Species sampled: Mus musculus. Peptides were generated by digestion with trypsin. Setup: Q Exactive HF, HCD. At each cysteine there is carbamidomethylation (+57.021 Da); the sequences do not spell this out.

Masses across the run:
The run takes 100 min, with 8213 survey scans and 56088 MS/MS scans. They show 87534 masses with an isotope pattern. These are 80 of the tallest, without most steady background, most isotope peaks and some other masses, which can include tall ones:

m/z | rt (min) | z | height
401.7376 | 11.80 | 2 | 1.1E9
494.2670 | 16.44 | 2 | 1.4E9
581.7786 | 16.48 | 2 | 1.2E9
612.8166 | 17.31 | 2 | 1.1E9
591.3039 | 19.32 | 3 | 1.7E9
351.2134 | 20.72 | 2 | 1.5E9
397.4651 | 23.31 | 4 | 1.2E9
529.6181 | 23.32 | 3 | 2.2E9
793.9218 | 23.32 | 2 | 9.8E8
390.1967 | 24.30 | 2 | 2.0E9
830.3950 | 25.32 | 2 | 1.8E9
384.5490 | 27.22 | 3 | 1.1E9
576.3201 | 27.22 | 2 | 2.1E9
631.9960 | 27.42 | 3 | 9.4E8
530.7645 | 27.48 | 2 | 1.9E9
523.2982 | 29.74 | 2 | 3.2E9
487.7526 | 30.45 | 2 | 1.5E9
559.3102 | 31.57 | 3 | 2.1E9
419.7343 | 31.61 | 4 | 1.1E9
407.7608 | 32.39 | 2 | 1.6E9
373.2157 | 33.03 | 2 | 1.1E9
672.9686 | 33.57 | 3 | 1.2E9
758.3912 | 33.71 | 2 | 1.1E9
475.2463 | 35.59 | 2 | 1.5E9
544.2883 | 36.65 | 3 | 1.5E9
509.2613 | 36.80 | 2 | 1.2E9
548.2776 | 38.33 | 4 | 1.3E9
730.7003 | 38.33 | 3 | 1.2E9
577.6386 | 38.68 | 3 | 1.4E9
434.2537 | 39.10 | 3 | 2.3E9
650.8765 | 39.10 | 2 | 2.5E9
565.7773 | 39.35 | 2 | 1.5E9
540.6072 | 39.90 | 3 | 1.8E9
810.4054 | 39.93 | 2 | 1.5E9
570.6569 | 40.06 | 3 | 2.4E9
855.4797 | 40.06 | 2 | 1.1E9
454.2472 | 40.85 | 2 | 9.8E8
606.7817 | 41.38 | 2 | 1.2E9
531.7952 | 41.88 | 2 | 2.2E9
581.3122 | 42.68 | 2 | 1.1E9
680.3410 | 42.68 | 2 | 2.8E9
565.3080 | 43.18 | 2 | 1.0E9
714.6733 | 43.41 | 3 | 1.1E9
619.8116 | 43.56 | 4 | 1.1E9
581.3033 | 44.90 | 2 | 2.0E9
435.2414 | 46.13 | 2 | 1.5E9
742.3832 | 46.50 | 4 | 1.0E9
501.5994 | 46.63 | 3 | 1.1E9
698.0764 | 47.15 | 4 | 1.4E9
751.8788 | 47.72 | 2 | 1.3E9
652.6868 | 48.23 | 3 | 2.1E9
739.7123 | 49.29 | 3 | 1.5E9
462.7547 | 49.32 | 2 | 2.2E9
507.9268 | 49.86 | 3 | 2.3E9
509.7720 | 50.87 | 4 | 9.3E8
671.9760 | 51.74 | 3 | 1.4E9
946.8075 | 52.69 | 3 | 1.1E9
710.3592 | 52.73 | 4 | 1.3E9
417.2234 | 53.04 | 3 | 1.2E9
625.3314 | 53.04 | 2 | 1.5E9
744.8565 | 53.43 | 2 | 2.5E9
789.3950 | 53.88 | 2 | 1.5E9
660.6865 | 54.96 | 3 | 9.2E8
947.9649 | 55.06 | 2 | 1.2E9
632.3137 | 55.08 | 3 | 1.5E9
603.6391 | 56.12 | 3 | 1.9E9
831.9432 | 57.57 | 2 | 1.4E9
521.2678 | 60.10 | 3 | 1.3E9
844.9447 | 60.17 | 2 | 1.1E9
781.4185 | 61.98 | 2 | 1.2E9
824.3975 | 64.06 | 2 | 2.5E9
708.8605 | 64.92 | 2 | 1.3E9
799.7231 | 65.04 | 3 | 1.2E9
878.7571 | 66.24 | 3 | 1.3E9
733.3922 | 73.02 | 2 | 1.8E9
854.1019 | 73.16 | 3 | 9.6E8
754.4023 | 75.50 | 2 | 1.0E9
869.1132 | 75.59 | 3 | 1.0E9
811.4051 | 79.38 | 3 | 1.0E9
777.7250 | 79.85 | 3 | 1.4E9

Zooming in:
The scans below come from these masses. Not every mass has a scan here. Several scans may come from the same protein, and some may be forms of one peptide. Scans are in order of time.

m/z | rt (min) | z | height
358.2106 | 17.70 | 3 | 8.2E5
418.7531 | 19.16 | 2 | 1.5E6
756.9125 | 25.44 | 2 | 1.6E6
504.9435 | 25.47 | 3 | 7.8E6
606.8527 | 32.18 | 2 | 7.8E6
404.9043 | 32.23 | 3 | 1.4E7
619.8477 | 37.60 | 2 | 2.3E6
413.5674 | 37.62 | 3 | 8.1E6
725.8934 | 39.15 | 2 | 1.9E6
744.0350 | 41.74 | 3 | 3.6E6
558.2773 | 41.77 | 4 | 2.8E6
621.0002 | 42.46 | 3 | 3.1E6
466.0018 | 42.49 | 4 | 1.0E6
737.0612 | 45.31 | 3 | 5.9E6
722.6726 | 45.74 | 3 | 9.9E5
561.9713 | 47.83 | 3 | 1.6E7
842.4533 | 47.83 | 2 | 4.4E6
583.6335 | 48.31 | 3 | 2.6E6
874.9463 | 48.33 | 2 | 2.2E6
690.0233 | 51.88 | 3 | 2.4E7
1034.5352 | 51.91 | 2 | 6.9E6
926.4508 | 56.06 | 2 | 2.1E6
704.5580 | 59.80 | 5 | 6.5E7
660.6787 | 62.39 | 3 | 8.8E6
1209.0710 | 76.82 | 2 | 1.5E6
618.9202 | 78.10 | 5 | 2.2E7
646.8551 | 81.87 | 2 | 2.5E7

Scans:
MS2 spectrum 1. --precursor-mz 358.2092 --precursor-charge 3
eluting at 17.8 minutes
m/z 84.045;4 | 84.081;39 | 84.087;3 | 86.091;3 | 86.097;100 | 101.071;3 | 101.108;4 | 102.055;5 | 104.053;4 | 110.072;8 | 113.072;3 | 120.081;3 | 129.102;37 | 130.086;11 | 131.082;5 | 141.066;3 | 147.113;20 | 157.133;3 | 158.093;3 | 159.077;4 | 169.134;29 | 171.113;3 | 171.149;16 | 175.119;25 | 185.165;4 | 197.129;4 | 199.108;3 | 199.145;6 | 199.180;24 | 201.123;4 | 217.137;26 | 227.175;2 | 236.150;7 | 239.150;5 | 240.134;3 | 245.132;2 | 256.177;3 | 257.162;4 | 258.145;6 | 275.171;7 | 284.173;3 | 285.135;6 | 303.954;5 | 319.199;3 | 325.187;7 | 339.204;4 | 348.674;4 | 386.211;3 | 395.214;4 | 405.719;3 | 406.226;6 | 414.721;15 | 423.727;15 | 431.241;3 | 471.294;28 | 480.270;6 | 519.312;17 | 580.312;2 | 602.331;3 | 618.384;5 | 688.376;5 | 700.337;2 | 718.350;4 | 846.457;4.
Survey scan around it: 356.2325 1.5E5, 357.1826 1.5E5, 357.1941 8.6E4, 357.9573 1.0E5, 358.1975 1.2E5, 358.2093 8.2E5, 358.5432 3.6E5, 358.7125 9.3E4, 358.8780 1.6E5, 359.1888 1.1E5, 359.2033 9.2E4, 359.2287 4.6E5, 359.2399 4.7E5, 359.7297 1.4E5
Proposed peptide: LIGTEKFHK
Est. probability: 0.99
Source protein: Titin (Ttn, A2ASS6)
Marked peaks:
84.045,Imm-E-18
84.081,Imm-K-17
86.097,Imm-L/I
101.108,Imm-K
102.055,Imm-E
110.072,Imm-H
120.081,Imm-F
129.102,y1-18
130.086,y1-17
147.113,y1
199.180,a2
227.175,b2
284.173,y2
386.211,y6-18^2
395.214,y6^2
414.721,y7-18^2
423.727,y7^2
431.241,y3
480.270,y8^2
688.376,y5
846.457,y7

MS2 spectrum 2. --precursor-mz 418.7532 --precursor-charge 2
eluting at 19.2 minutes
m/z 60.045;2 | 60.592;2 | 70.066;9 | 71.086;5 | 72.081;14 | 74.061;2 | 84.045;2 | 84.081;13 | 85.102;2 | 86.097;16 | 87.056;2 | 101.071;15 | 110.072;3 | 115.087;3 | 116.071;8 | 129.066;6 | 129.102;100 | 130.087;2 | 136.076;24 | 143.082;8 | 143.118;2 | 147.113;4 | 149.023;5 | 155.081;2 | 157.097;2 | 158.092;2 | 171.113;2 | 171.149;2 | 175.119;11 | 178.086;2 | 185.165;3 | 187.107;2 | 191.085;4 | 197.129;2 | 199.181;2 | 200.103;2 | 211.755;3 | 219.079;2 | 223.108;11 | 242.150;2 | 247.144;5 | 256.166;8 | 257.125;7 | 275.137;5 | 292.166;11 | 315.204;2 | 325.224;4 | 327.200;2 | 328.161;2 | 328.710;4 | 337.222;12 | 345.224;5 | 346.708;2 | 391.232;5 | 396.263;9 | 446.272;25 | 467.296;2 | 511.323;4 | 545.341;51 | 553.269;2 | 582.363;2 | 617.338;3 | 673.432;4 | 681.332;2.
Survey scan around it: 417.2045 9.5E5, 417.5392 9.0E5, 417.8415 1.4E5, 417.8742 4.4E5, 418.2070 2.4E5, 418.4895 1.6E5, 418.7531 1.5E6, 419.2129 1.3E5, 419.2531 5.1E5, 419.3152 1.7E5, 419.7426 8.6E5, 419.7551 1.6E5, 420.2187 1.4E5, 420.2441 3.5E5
Proposed peptide: YKVTGLR
Est. probability: 0.99
Source protein: Titin (Ttn, A2ASS6)
Marked peaks:
72.081,Imm-V
74.061,Imm-T
84.081,Imm-K-17
86.097,Imm-L/I
136.076,Imm-Y
158.092,y1-17
175.119,y1
275.137,b2-17
292.166,b2
328.710,y6-17^2
337.222,y6^2
345.224,y3
391.232,b3
446.272,y4
545.341,y5
673.432,y6
Likely also present: GAQAPVKAP, 2+, precursor 419.74. Ions: y1 116.071, b2 129.066, y2 187.107, b3 257.125, y3 315.204, b4 328.161, y5 511.323, y6 582.363

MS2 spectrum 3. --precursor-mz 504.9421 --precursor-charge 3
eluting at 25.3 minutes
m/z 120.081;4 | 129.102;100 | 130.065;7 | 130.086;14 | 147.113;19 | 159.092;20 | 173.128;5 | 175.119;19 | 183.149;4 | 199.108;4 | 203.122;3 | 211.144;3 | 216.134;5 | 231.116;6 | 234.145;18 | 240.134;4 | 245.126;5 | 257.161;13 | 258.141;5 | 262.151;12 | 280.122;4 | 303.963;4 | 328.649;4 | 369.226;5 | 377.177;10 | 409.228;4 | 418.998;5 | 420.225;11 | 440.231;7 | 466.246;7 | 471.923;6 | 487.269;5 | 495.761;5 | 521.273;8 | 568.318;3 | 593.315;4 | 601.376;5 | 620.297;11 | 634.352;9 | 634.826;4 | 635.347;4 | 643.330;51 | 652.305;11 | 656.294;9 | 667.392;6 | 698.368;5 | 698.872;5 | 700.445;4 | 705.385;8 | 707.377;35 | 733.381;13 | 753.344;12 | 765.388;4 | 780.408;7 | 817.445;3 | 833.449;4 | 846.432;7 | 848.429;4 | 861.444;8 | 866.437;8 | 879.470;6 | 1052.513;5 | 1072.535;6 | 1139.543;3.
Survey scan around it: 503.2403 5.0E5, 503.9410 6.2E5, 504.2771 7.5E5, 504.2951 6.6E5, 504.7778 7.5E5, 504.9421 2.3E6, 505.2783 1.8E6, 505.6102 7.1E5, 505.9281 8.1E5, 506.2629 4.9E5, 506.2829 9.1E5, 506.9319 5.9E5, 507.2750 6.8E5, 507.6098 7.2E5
Proposed peptide: VKGRPEPDITWSK
Est. probability: 0.99
Source protein: Titin (Ttn, A2ASS6)
Marked peaks:
129.102,y1-18
130.086,y1-17
147.113,y1
159.092,Imm-W
211.144,b2-17
216.134,y2-18
234.145,y2
420.225,y3
440.231,b8^2
471.923,y12^3
521.273,y4
634.352,y5
634.826,y11-17^2
643.330,y11^2
667.392,b6
698.368,y12-18^2
698.872,y12-17^2
707.377,y12^2
846.432,y7
861.444,b8-18
879.470,b8
1072.535,y9

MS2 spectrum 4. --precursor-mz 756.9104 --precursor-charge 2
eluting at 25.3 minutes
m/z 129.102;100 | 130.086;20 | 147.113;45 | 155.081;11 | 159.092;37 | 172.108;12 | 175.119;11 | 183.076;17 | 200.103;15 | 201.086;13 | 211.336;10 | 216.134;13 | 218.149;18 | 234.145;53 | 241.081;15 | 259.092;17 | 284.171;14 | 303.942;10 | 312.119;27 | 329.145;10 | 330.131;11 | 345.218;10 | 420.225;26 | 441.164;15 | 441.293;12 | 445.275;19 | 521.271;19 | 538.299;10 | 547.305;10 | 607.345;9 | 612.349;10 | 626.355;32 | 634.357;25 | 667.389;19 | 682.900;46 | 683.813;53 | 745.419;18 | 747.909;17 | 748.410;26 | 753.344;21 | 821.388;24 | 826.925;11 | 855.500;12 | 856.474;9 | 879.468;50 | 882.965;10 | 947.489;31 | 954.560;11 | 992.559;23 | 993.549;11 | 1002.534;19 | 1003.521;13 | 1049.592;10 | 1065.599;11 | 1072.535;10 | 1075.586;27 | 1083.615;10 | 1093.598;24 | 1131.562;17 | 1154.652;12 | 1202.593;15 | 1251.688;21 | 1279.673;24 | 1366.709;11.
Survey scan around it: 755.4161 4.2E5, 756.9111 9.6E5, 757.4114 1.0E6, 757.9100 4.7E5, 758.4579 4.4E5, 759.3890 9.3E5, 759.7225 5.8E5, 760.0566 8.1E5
Same neutral mass as scan 3, at another charge and at about the same time. Recurring here: that scan's b6, b8, y1, y2, y3, y4, y5 and y9.
Proposed peptide: VKGRPEPDITWSK
Est. probability: 0.99
Source protein: Titin (Ttn, A2ASS6)
Marked peaks:
129.102,y1-18
130.086,y1-17
147.113,y1
159.092,Imm-W
216.134,y2-18
234.145,y2
420.225,y3
441.293,b4
521.271,y4
538.299,b10-18^2
547.305,b10^2
634.357,y5
667.389,b6
747.909,prec-18^2
748.410,prec-18^2 M+1
879.468,b8
992.559,b9
1065.599,a10
1072.535,y9
1075.586,b10-18
1093.598,b10
1251.688,a11
1279.673,b11
1366.709,b12

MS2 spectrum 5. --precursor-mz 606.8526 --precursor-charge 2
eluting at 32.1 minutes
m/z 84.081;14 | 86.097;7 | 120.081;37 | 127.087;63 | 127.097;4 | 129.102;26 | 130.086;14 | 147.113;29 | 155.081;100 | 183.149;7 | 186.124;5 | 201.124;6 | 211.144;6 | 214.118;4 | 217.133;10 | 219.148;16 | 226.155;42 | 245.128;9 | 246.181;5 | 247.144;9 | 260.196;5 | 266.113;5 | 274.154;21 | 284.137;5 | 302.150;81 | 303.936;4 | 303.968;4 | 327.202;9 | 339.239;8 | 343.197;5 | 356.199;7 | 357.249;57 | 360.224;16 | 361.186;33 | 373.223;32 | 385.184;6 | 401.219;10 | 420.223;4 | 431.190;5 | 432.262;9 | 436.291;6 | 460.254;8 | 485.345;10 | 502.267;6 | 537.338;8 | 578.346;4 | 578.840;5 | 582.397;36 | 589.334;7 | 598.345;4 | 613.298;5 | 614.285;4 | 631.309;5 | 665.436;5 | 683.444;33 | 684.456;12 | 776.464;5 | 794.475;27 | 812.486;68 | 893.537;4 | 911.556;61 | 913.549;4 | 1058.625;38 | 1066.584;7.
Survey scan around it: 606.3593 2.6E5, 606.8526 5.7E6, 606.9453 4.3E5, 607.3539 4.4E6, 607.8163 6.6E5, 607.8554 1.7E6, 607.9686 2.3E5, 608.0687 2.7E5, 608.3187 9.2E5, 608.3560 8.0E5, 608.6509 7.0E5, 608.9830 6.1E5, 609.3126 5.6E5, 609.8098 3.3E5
Proposed peptide: GPFVETPKPIK
Est. probability: 0.99
Source protein: Titin (Ttn, A2ASS6)
Marked peaks:
84.081,Imm-K-17
86.097,Imm-L/I
120.081,Imm-F
127.087,a2
129.102,y1-18
130.086,y1-17
147.113,y1
155.081,b2
183.149,internal-PI-28
211.144,internal-PI
217.133,internal-PF-28
219.148,internal-FV-28
226.155,internal-PK
245.128,internal-PF
247.144,internal-FV
260.196,y2
274.154,a3
284.137,b3-18
302.150,b3
327.202,internal-TPK
339.239,y3-18
357.249,y3
373.223,a4
401.219,b4
420.223,b8-17^2
436.291,internal-PKPI
485.345,y4
578.346,y10^2
582.397,y5
598.345,prec-17^2
613.298,b6-18
631.309,b6
665.436,y6-18
683.444,y6
794.475,y7-18
812.486,y7
893.537,y8-18
911.556,y8
1058.625,y9
1066.584,b10

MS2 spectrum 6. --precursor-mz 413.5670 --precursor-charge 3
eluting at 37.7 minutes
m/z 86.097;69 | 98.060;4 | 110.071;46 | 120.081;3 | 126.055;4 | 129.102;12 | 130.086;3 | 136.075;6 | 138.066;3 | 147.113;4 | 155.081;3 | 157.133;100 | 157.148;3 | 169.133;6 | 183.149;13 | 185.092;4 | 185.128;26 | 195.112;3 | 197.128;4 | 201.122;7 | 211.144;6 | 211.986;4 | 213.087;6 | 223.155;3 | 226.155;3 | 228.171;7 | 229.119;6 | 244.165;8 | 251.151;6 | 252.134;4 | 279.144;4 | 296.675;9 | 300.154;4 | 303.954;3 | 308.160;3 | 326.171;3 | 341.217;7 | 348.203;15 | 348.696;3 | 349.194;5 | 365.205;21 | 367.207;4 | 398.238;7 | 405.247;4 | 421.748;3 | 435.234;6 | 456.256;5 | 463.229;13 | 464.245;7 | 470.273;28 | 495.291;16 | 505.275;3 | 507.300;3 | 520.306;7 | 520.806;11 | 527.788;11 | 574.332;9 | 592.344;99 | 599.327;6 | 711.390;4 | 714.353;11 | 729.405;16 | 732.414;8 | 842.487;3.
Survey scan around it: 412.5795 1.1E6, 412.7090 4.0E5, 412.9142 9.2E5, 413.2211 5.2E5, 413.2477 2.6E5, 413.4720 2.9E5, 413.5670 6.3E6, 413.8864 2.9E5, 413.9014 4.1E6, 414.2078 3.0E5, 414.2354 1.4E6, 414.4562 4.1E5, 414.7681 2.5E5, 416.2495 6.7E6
Proposed peptide: ALDPLHPPGPPK
Est. probability: 0.99
Source protein: Titin (Ttn, A2ASS6)
Marked peaks:
86.097,Imm-L/I
110.071,Imm-H
129.102,y1-18
130.086,y1-17
147.113,y1
155.081,internal-PG
157.133,a2
183.149,internal-PL-28
185.092,internal-DP-28
185.128,b2
195.112,internal-PP
201.122,internal-LD-28
211.144,internal-PL
213.087,internal-DP
223.155,internal-LH-28
226.155,y2-18
229.119,internal-LD
244.165,y2
251.151,internal-LH
252.134,internal-PPG
296.675,y6^2
300.154,b3
326.171,internal-LDP
341.217,y3
348.203,internal-PLH
365.205,y7^2
398.238,y4
421.748,y8^2
463.229,internal-DPLH
470.273,y9^2
495.291,y5
527.788,y10^2
592.344,y6
599.327,internal-PLHPPG
729.405,y7
842.487,y8

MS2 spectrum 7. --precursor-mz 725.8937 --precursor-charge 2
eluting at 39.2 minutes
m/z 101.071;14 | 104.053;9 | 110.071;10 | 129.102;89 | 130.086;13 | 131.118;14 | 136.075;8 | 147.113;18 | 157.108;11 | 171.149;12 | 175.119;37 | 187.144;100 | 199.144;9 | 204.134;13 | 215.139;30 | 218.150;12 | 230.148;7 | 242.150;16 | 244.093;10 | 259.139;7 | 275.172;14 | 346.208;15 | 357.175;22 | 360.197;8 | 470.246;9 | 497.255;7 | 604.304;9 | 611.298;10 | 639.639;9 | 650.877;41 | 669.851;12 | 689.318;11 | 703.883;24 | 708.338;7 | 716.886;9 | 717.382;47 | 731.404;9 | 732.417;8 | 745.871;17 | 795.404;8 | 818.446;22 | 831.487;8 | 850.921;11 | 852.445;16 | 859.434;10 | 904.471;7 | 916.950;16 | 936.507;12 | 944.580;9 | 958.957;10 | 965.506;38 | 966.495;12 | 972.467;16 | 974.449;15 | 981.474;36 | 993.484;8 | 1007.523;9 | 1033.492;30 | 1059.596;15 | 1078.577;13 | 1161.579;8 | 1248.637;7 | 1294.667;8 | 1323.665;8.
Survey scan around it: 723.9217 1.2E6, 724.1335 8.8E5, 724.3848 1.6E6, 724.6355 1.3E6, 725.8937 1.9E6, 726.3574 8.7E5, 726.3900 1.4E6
Proposed peptide: RAWTPVTYTVTR
Est. probability: 0.90
Source protein: Titin (Ttn, A2ASS6)
Marked peaks:
136.075,Imm-Y
157.108,y1-18
175.119,y1
259.139,y2-17
497.255,b4-18
716.886,prec-18^2
717.382,prec-17^2
795.404,b7-17
936.507,y8
1294.667,y11
Likely also present: KNMLFSGTNIAAGK, 2+, precursor 726.39. Ions: y1 147.113, y2 204.134, y3 275.172, y4 346.208, y8 731.404, y10 965.506, b9 993.484, b12 1248.637, y13 1323.665

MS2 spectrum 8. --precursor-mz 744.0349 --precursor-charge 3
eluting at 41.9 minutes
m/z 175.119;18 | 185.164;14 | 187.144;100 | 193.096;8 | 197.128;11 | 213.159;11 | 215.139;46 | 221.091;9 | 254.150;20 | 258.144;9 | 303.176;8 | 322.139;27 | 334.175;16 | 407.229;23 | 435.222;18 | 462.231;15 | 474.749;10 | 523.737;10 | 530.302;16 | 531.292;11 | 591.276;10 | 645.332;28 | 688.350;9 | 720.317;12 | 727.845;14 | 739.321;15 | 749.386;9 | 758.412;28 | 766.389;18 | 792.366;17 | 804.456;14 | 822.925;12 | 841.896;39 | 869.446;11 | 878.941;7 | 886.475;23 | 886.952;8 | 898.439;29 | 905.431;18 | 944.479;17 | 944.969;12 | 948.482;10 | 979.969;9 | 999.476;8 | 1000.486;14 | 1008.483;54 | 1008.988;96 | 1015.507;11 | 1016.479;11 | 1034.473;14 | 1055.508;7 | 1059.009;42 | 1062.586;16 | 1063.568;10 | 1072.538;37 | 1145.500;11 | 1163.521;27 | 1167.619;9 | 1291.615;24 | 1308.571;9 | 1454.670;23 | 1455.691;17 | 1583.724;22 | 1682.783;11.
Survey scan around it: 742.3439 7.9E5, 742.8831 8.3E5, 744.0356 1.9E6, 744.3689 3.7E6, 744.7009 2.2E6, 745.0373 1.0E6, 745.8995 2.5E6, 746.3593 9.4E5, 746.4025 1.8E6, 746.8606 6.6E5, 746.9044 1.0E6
Proposed peptide: ITGYIVEYKEEGKEEWEK
Est. probability: 0.99
Source protein: Titin (Ttn, A2ASS6)
Marked peaks:
185.164,internal-IV-28
187.144,a2
193.096,internal-GY-28
197.128,b2-18
213.159,internal-IV
215.139,b2
221.091,internal-GY
254.150,b3-18
258.144,y2-18
322.139,internal-TGY
334.175,internal-GYI
407.229,a4
435.222,b4
462.231,y3
530.302,b5-18
591.276,y4
720.317,y5
727.845,y11^2
758.412,b7-18
792.366,y12^2
841.896,y13^2
898.439,y14^2
905.431,y7
979.969,y15^2
999.476,y16-18^2
1008.483,y16^2
1008.988,y16^2 M+1
1016.479,y8-18
1034.473,y8
1059.009,y17^2
1145.500,y9-18
1163.521,y9
1291.615,y10
1454.670,y11
1583.724,y12
1682.783,y13

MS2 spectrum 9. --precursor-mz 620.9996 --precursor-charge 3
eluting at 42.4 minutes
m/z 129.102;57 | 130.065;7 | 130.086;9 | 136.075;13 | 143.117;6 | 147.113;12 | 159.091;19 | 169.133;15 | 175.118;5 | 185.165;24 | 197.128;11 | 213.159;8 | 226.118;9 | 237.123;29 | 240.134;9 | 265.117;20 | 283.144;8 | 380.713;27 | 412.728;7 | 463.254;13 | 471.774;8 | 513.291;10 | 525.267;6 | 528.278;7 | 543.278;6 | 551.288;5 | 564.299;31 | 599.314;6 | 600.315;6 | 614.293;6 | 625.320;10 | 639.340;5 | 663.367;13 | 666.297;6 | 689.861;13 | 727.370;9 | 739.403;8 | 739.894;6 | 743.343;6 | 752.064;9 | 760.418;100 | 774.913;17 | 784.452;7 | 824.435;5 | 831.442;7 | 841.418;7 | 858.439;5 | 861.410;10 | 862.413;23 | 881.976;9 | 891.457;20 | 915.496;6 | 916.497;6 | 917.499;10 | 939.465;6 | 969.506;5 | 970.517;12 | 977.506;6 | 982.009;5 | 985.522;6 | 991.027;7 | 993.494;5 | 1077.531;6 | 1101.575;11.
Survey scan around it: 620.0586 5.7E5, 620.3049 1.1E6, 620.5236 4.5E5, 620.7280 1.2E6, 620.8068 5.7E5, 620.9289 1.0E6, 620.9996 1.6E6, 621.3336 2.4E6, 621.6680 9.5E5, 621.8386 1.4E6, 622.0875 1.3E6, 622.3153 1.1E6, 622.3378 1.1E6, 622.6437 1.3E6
Proposed peptide: KELGKDIWMPVTSASAK
Est. probability: 0.90
Source protein: Titin (Ttn, A2ASS6)
Marked peaks:
129.102,y1-18
130.086,y1-17
147.113,y1
159.091,Imm-W
240.134,b2-18
380.713,y8^2
463.254,y5
543.278,internal-PVTSAS
551.288,b9^2
564.299,y6
663.367,y7
760.418,y8
784.452,b7
858.439,y16-17^2
891.457,y9
1077.531,y10
1101.575,b9

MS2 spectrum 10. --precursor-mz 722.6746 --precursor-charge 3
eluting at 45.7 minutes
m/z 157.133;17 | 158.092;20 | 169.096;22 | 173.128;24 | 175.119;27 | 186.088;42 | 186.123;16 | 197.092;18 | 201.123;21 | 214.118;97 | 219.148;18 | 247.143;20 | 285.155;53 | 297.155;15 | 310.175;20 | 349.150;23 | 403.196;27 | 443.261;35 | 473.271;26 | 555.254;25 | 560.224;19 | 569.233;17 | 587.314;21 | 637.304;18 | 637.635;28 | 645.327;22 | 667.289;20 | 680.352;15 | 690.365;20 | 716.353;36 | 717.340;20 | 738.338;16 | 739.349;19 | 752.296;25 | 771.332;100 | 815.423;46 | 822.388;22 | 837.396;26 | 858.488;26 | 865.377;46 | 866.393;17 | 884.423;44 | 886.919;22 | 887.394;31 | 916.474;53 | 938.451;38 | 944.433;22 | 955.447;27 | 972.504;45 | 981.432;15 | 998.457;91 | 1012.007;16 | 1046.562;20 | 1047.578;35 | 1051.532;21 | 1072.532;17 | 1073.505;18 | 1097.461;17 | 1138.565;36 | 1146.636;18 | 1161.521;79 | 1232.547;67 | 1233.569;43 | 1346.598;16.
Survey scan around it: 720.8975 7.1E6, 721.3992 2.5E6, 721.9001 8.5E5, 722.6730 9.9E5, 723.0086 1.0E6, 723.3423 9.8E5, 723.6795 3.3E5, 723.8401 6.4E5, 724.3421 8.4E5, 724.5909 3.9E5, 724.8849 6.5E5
Proposed peptide: NAAHEDGGIYSLTVENPAGTK + a sodium ion in place of a proton (+21.982 Da) (site open)
Est. probability: 0.90
Source protein: Titin (Ttn, A2ASS6)
Marked peaks:
158.092,a2
186.088,b2
285.155,y6-18^2
473.271,y5
587.314,y6
637.304,y18^3
637.635,y18^3 M+1
738.338,y7
752.296,b8
822.388,y16^2
837.396,y8
865.377,b9
886.919,y17^2
887.394,b17-17^2
938.451,y9
955.447,y18^2
1051.532,y10
1097.461,b11-18
1138.565,y11

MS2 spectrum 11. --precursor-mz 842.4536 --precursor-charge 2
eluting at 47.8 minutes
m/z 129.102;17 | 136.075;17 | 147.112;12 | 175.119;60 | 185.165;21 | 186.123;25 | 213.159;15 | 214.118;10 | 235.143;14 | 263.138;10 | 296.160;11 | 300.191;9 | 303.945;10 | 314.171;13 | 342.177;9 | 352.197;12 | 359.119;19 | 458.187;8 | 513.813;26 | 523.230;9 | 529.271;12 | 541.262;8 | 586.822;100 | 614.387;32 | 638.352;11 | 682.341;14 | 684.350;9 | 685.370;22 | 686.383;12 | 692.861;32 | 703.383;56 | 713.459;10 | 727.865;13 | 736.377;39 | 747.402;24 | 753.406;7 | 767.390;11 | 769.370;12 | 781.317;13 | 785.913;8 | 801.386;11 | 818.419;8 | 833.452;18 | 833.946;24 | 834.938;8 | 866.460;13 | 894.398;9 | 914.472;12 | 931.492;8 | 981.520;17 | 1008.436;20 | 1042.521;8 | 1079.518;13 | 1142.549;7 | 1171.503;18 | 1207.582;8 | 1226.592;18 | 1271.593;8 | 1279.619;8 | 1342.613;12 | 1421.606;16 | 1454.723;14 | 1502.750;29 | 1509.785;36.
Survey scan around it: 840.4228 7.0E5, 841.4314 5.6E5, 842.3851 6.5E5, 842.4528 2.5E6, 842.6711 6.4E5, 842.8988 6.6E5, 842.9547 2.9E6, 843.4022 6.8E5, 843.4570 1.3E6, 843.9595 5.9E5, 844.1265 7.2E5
Proposed peptide: IVSPDLQLDASVRDR
Est. probability: 0.99
Source protein: Titin (Ttn, A2ASS6)
Marked peaks:
175.119,y1
185.165,a2
213.159,b2
300.191,b3
586.822,y10^2
682.341,internal-PDLQLD
684.350,y12-17^2
685.370,y6-18
692.861,y12^2
703.383,y6
727.865,y13-17^2
736.377,y13^2
753.406,b7
785.913,y14^2
801.386,y7-17
833.452,prec-18^2
833.946,prec-17^2
914.472,y8-17
931.492,y8
981.520,b9
1042.521,y9-17
1454.723,y13-17
1509.785,b14
Likely also present: NVQAEEM(ox)VEFSSGLK, 2+, precursor 842.39. Ions: y1 147.112, b2 214.118, b3 342.177, y6 638.352, y7 767.390, y8 866.460, y12 1342.613

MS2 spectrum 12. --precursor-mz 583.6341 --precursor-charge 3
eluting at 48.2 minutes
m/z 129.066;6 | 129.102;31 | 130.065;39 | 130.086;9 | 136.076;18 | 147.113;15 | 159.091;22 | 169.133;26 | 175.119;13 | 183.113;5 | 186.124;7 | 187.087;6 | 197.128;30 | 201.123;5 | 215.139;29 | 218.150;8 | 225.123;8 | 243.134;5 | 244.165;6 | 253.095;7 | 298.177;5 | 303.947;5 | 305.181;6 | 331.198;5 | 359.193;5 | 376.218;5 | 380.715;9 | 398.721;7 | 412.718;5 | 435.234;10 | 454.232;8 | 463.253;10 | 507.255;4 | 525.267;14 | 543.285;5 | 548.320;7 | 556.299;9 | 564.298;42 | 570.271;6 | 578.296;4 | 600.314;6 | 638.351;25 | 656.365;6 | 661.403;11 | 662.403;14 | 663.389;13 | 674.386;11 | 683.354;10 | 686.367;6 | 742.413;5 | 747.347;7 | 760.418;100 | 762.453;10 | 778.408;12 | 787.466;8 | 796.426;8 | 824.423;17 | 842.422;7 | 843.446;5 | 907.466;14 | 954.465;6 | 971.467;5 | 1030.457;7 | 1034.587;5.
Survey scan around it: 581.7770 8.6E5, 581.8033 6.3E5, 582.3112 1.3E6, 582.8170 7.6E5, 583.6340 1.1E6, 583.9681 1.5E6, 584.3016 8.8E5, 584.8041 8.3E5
Relative to scan 9, the neutral mass is about 112.10 Da lighter. Recurring here: scan 9's y1, y5, y6, y8 and y8^2.
Proposed peptide: ELGKDIWM(ox)PVTSASAK
Est. probability: 0.99
Source protein: Titin (Ttn, A2ASS6)
Marked peaks:
129.102,y1-18
130.086,y1-17
147.113,y1
159.091,Imm-W
169.133,internal-PV-28
186.124,internal-GK
197.128,internal-PV
201.123,y2-17
215.139,a2
218.150,y2
225.123,b2-18
243.134,b2
298.177,internal-PVT
305.181,y3
359.193,y4-17
376.218,y4
380.715,y8^2
412.718,b7-18^2
454.232,y9^2
463.253,y5
525.267,b5-18
543.285,b5
564.298,y6
638.351,b6-18
656.365,b6
742.413,y8-18
760.418,y8
824.423,b7-18
907.466,y9
971.467,b8-18

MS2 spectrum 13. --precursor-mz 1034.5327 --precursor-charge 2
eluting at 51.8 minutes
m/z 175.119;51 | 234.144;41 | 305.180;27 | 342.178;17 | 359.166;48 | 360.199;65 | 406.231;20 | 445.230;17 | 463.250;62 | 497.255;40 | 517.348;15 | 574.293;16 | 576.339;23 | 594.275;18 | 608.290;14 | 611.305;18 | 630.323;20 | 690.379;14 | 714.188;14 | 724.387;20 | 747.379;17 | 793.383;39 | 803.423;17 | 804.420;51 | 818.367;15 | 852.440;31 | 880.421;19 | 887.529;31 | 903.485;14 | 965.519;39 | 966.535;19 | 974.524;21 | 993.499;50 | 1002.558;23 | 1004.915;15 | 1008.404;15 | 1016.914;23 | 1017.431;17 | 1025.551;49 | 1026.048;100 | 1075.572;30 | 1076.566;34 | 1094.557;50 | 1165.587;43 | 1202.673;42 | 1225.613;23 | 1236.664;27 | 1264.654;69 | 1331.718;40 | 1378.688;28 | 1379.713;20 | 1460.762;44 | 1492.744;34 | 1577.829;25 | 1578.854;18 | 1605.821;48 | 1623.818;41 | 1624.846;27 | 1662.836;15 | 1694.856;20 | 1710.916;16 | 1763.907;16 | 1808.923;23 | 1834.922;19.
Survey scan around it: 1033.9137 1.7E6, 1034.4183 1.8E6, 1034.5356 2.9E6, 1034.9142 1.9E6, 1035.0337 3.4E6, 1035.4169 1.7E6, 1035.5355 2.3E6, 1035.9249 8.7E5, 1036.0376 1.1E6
Proposed peptide: RSDTGLYSITAVNNLGTASK
Est. probability: 0.99
Source protein: Titin (Ttn, A2ASS6)
Marked peaks:
234.144,y2
305.180,y3
342.178,internal-NNL
359.166,b3
406.231,y4
463.250,y5
574.293,b11-18^2
576.339,y6
630.323,b6
690.379,y7
793.383,b7
803.423,b15^2
804.420,y8
880.421,b8
903.485,y9
974.524,y10
993.499,b9
1075.572,y11
1076.566,y11 M+1
1094.557,b10
1165.587,b11
1236.664,a12
1264.654,b12
1378.688,b13
1492.744,b14
1577.829,a15
1605.821,b15
1662.836,b16
1763.907,b17
1834.922,b18

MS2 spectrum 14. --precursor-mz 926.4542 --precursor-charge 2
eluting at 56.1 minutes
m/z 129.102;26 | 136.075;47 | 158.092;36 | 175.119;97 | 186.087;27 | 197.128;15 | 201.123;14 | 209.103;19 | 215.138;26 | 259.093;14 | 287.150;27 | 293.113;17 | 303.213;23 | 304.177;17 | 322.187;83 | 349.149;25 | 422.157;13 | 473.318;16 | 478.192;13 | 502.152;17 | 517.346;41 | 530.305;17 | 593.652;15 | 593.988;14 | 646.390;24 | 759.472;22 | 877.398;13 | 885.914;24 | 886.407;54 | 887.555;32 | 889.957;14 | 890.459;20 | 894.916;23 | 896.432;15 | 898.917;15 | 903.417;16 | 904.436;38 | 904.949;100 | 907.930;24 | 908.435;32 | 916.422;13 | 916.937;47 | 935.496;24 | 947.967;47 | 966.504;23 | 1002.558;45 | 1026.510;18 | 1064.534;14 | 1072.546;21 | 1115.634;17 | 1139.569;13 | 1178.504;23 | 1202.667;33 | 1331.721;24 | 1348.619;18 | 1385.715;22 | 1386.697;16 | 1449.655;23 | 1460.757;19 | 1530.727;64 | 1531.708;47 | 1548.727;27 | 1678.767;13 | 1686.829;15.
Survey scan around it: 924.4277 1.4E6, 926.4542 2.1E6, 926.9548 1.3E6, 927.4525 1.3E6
Proposed peptide: FRVTGLYEGNTYEFR
Est. probability: 0.99
Source protein: Titin (Ttn, A2ASS6)
Marked peaks:
136.075,Imm-Y
158.092,y1-17
175.119,y1
287.150,b2-17
304.177,b2
322.187,y2
886.407,y7
966.504,b8
1178.504,y9
1348.619,y11
1449.655,y12
1530.727,b13
1531.708,y13-17
1548.727,y13
1686.829,y14-18

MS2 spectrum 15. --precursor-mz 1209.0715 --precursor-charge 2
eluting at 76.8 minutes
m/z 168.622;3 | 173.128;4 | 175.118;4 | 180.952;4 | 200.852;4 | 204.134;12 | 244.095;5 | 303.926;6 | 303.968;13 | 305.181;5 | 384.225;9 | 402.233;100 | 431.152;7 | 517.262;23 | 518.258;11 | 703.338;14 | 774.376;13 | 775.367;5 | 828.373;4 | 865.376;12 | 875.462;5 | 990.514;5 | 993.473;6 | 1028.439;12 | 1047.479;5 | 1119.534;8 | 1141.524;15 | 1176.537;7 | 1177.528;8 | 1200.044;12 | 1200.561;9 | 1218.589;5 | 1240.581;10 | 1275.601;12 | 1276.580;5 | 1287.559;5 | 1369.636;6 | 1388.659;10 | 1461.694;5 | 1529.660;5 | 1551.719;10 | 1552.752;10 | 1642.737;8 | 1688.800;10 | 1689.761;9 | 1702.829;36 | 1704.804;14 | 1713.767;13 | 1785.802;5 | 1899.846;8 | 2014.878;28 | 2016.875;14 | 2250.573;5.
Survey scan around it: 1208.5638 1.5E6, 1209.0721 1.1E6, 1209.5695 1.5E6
Proposed peptide: NDGGSPVTHYIVECLAWDPTGK with an M+1 precursor
Est. probability: 0.99
Source protein: Titin (Ttn, A2ASS6)
Marked peaks:
204.134,y2
305.181,y3
384.225,y4-18
402.233,y4
431.152,b5
517.262,y5
703.338,y6
774.376,y7
865.376,b9
1028.439,b10
1047.479,y9
1141.524,b11
1176.537,y10
1200.044,prec-17^2
1240.581,b12
1275.601,y11
1369.636,b13
1529.660,b14
1642.737,b15
1688.800,y14
1713.767,b16
1899.846,b17
2014.878,b18

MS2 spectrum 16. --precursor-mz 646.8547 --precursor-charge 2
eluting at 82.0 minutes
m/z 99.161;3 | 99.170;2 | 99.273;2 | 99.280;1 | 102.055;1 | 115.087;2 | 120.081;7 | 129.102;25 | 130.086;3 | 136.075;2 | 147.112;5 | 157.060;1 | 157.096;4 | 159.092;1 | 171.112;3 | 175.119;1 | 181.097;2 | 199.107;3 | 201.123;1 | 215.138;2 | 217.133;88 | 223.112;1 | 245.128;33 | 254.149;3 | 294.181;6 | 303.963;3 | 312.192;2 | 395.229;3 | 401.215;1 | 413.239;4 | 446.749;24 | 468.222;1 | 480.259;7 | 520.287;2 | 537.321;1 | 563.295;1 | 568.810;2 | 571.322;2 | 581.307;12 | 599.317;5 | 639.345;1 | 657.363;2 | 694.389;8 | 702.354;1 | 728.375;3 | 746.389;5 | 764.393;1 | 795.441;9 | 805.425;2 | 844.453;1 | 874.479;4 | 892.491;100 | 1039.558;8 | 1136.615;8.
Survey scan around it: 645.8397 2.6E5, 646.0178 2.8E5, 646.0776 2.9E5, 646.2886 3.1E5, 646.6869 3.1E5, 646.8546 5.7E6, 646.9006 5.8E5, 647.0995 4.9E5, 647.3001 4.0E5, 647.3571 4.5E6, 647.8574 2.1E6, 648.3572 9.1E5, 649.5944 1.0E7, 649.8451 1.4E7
Proposed peptide: GVPFPTLTWFK
Est. probability: 0.99
Source protein: Titin (Ttn, A2ASS6)
Marked peaks:
120.081,Imm-F
129.102,a2
130.086,y1-17
147.112,y1
157.096,b2
159.092,Imm-W
171.112,internal-PT-28
181.097,internal-PT-18
199.107,internal-PT
215.138,internal-TL
217.133,internal-PF-28
245.128,internal-PF
254.149,b3
294.181,y2
312.192,internal-PTL
401.215,b4
413.239,internal-PTLT
446.749,y7^2
480.259,y3
520.287,y8^2
563.295,y4-18
568.810,y9^2
571.322,a6
581.307,y4
599.317,b6
657.363,internal-PFPTLT
694.389,y5
746.389,internal-PTLTWF
795.441,y6
874.479,y7-18
892.491,y7
1039.558,y8
1136.615,y9

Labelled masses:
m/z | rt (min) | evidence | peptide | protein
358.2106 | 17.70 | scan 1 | LIGTEKFHK | Ttn
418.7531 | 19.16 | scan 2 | YKVTGLR | Ttn
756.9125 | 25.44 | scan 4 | VKGRPEPDITWSK | Ttn
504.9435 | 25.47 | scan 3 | VKGRPEPDITWSK | Ttn
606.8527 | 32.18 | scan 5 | GPFVETPKPIK | Ttn
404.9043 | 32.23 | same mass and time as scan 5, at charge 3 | GPFVETPKPIK | Ttn
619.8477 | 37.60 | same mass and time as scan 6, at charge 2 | ALDPLHPPGPPK | Ttn
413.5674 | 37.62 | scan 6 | ALDPLHPPGPPK | Ttn
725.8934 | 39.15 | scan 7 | RAWTPVTYTVTR | Ttn
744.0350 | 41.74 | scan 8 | ITGYIVEYKEEGKEEWEK | Ttn
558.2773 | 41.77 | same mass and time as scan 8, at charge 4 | ITGYIVEYKEEGKEEWEK | Ttn
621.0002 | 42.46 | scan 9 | KELGKDIWMPVTSASAK | Ttn
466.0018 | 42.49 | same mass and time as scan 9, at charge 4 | KELGKDIWMPVTSASAK | Ttn
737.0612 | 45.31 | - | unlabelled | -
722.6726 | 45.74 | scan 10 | NAAHEDGGIYSLTVENPAGTK with a sodium ion in place of a proton (+21.982 Da); the site is not settled | Ttn
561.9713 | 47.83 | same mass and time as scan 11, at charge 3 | IVSPDLQLDASVRDR | Ttn
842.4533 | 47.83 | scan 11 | IVSPDLQLDASVRDR | Ttn
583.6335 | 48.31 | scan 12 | ELGKDIWM(ox)PVTSASAK | Ttn
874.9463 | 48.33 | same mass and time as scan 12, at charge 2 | ELGKDIWM(ox)PVTSASAK | Ttn
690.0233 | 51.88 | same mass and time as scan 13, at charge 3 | RSDTGLYSITAVNNLGTASK | Ttn
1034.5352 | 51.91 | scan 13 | RSDTGLYSITAVNNLGTASK | Ttn
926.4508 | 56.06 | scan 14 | FRVTGLYEGNTYEFR | Ttn
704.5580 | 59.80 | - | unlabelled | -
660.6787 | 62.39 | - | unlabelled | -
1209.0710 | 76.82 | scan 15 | NDGGSPVTHYIVECLAWDPTGK with an M+1 precursor | Ttn
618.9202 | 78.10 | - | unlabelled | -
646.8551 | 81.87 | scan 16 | GVPFPTLTWFK | Ttn

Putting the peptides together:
- Scans 1, 2, 3, 4, 5, 6, 7, 8, 9, 10, 11, 12, 13, 14, 15 and 16: 15 peptides of Titin (Ttn, A2ASS6). These scans cover residues 17826-17847, 17931-17941, 17977-17996, 18241-18258, 18308-18322, 18450-18461, 18546-18554, 18741-18757, 18963-18969, 19067-19087, 19181-19203, 19551-19565 and 19721-19733 of its 35213 residues.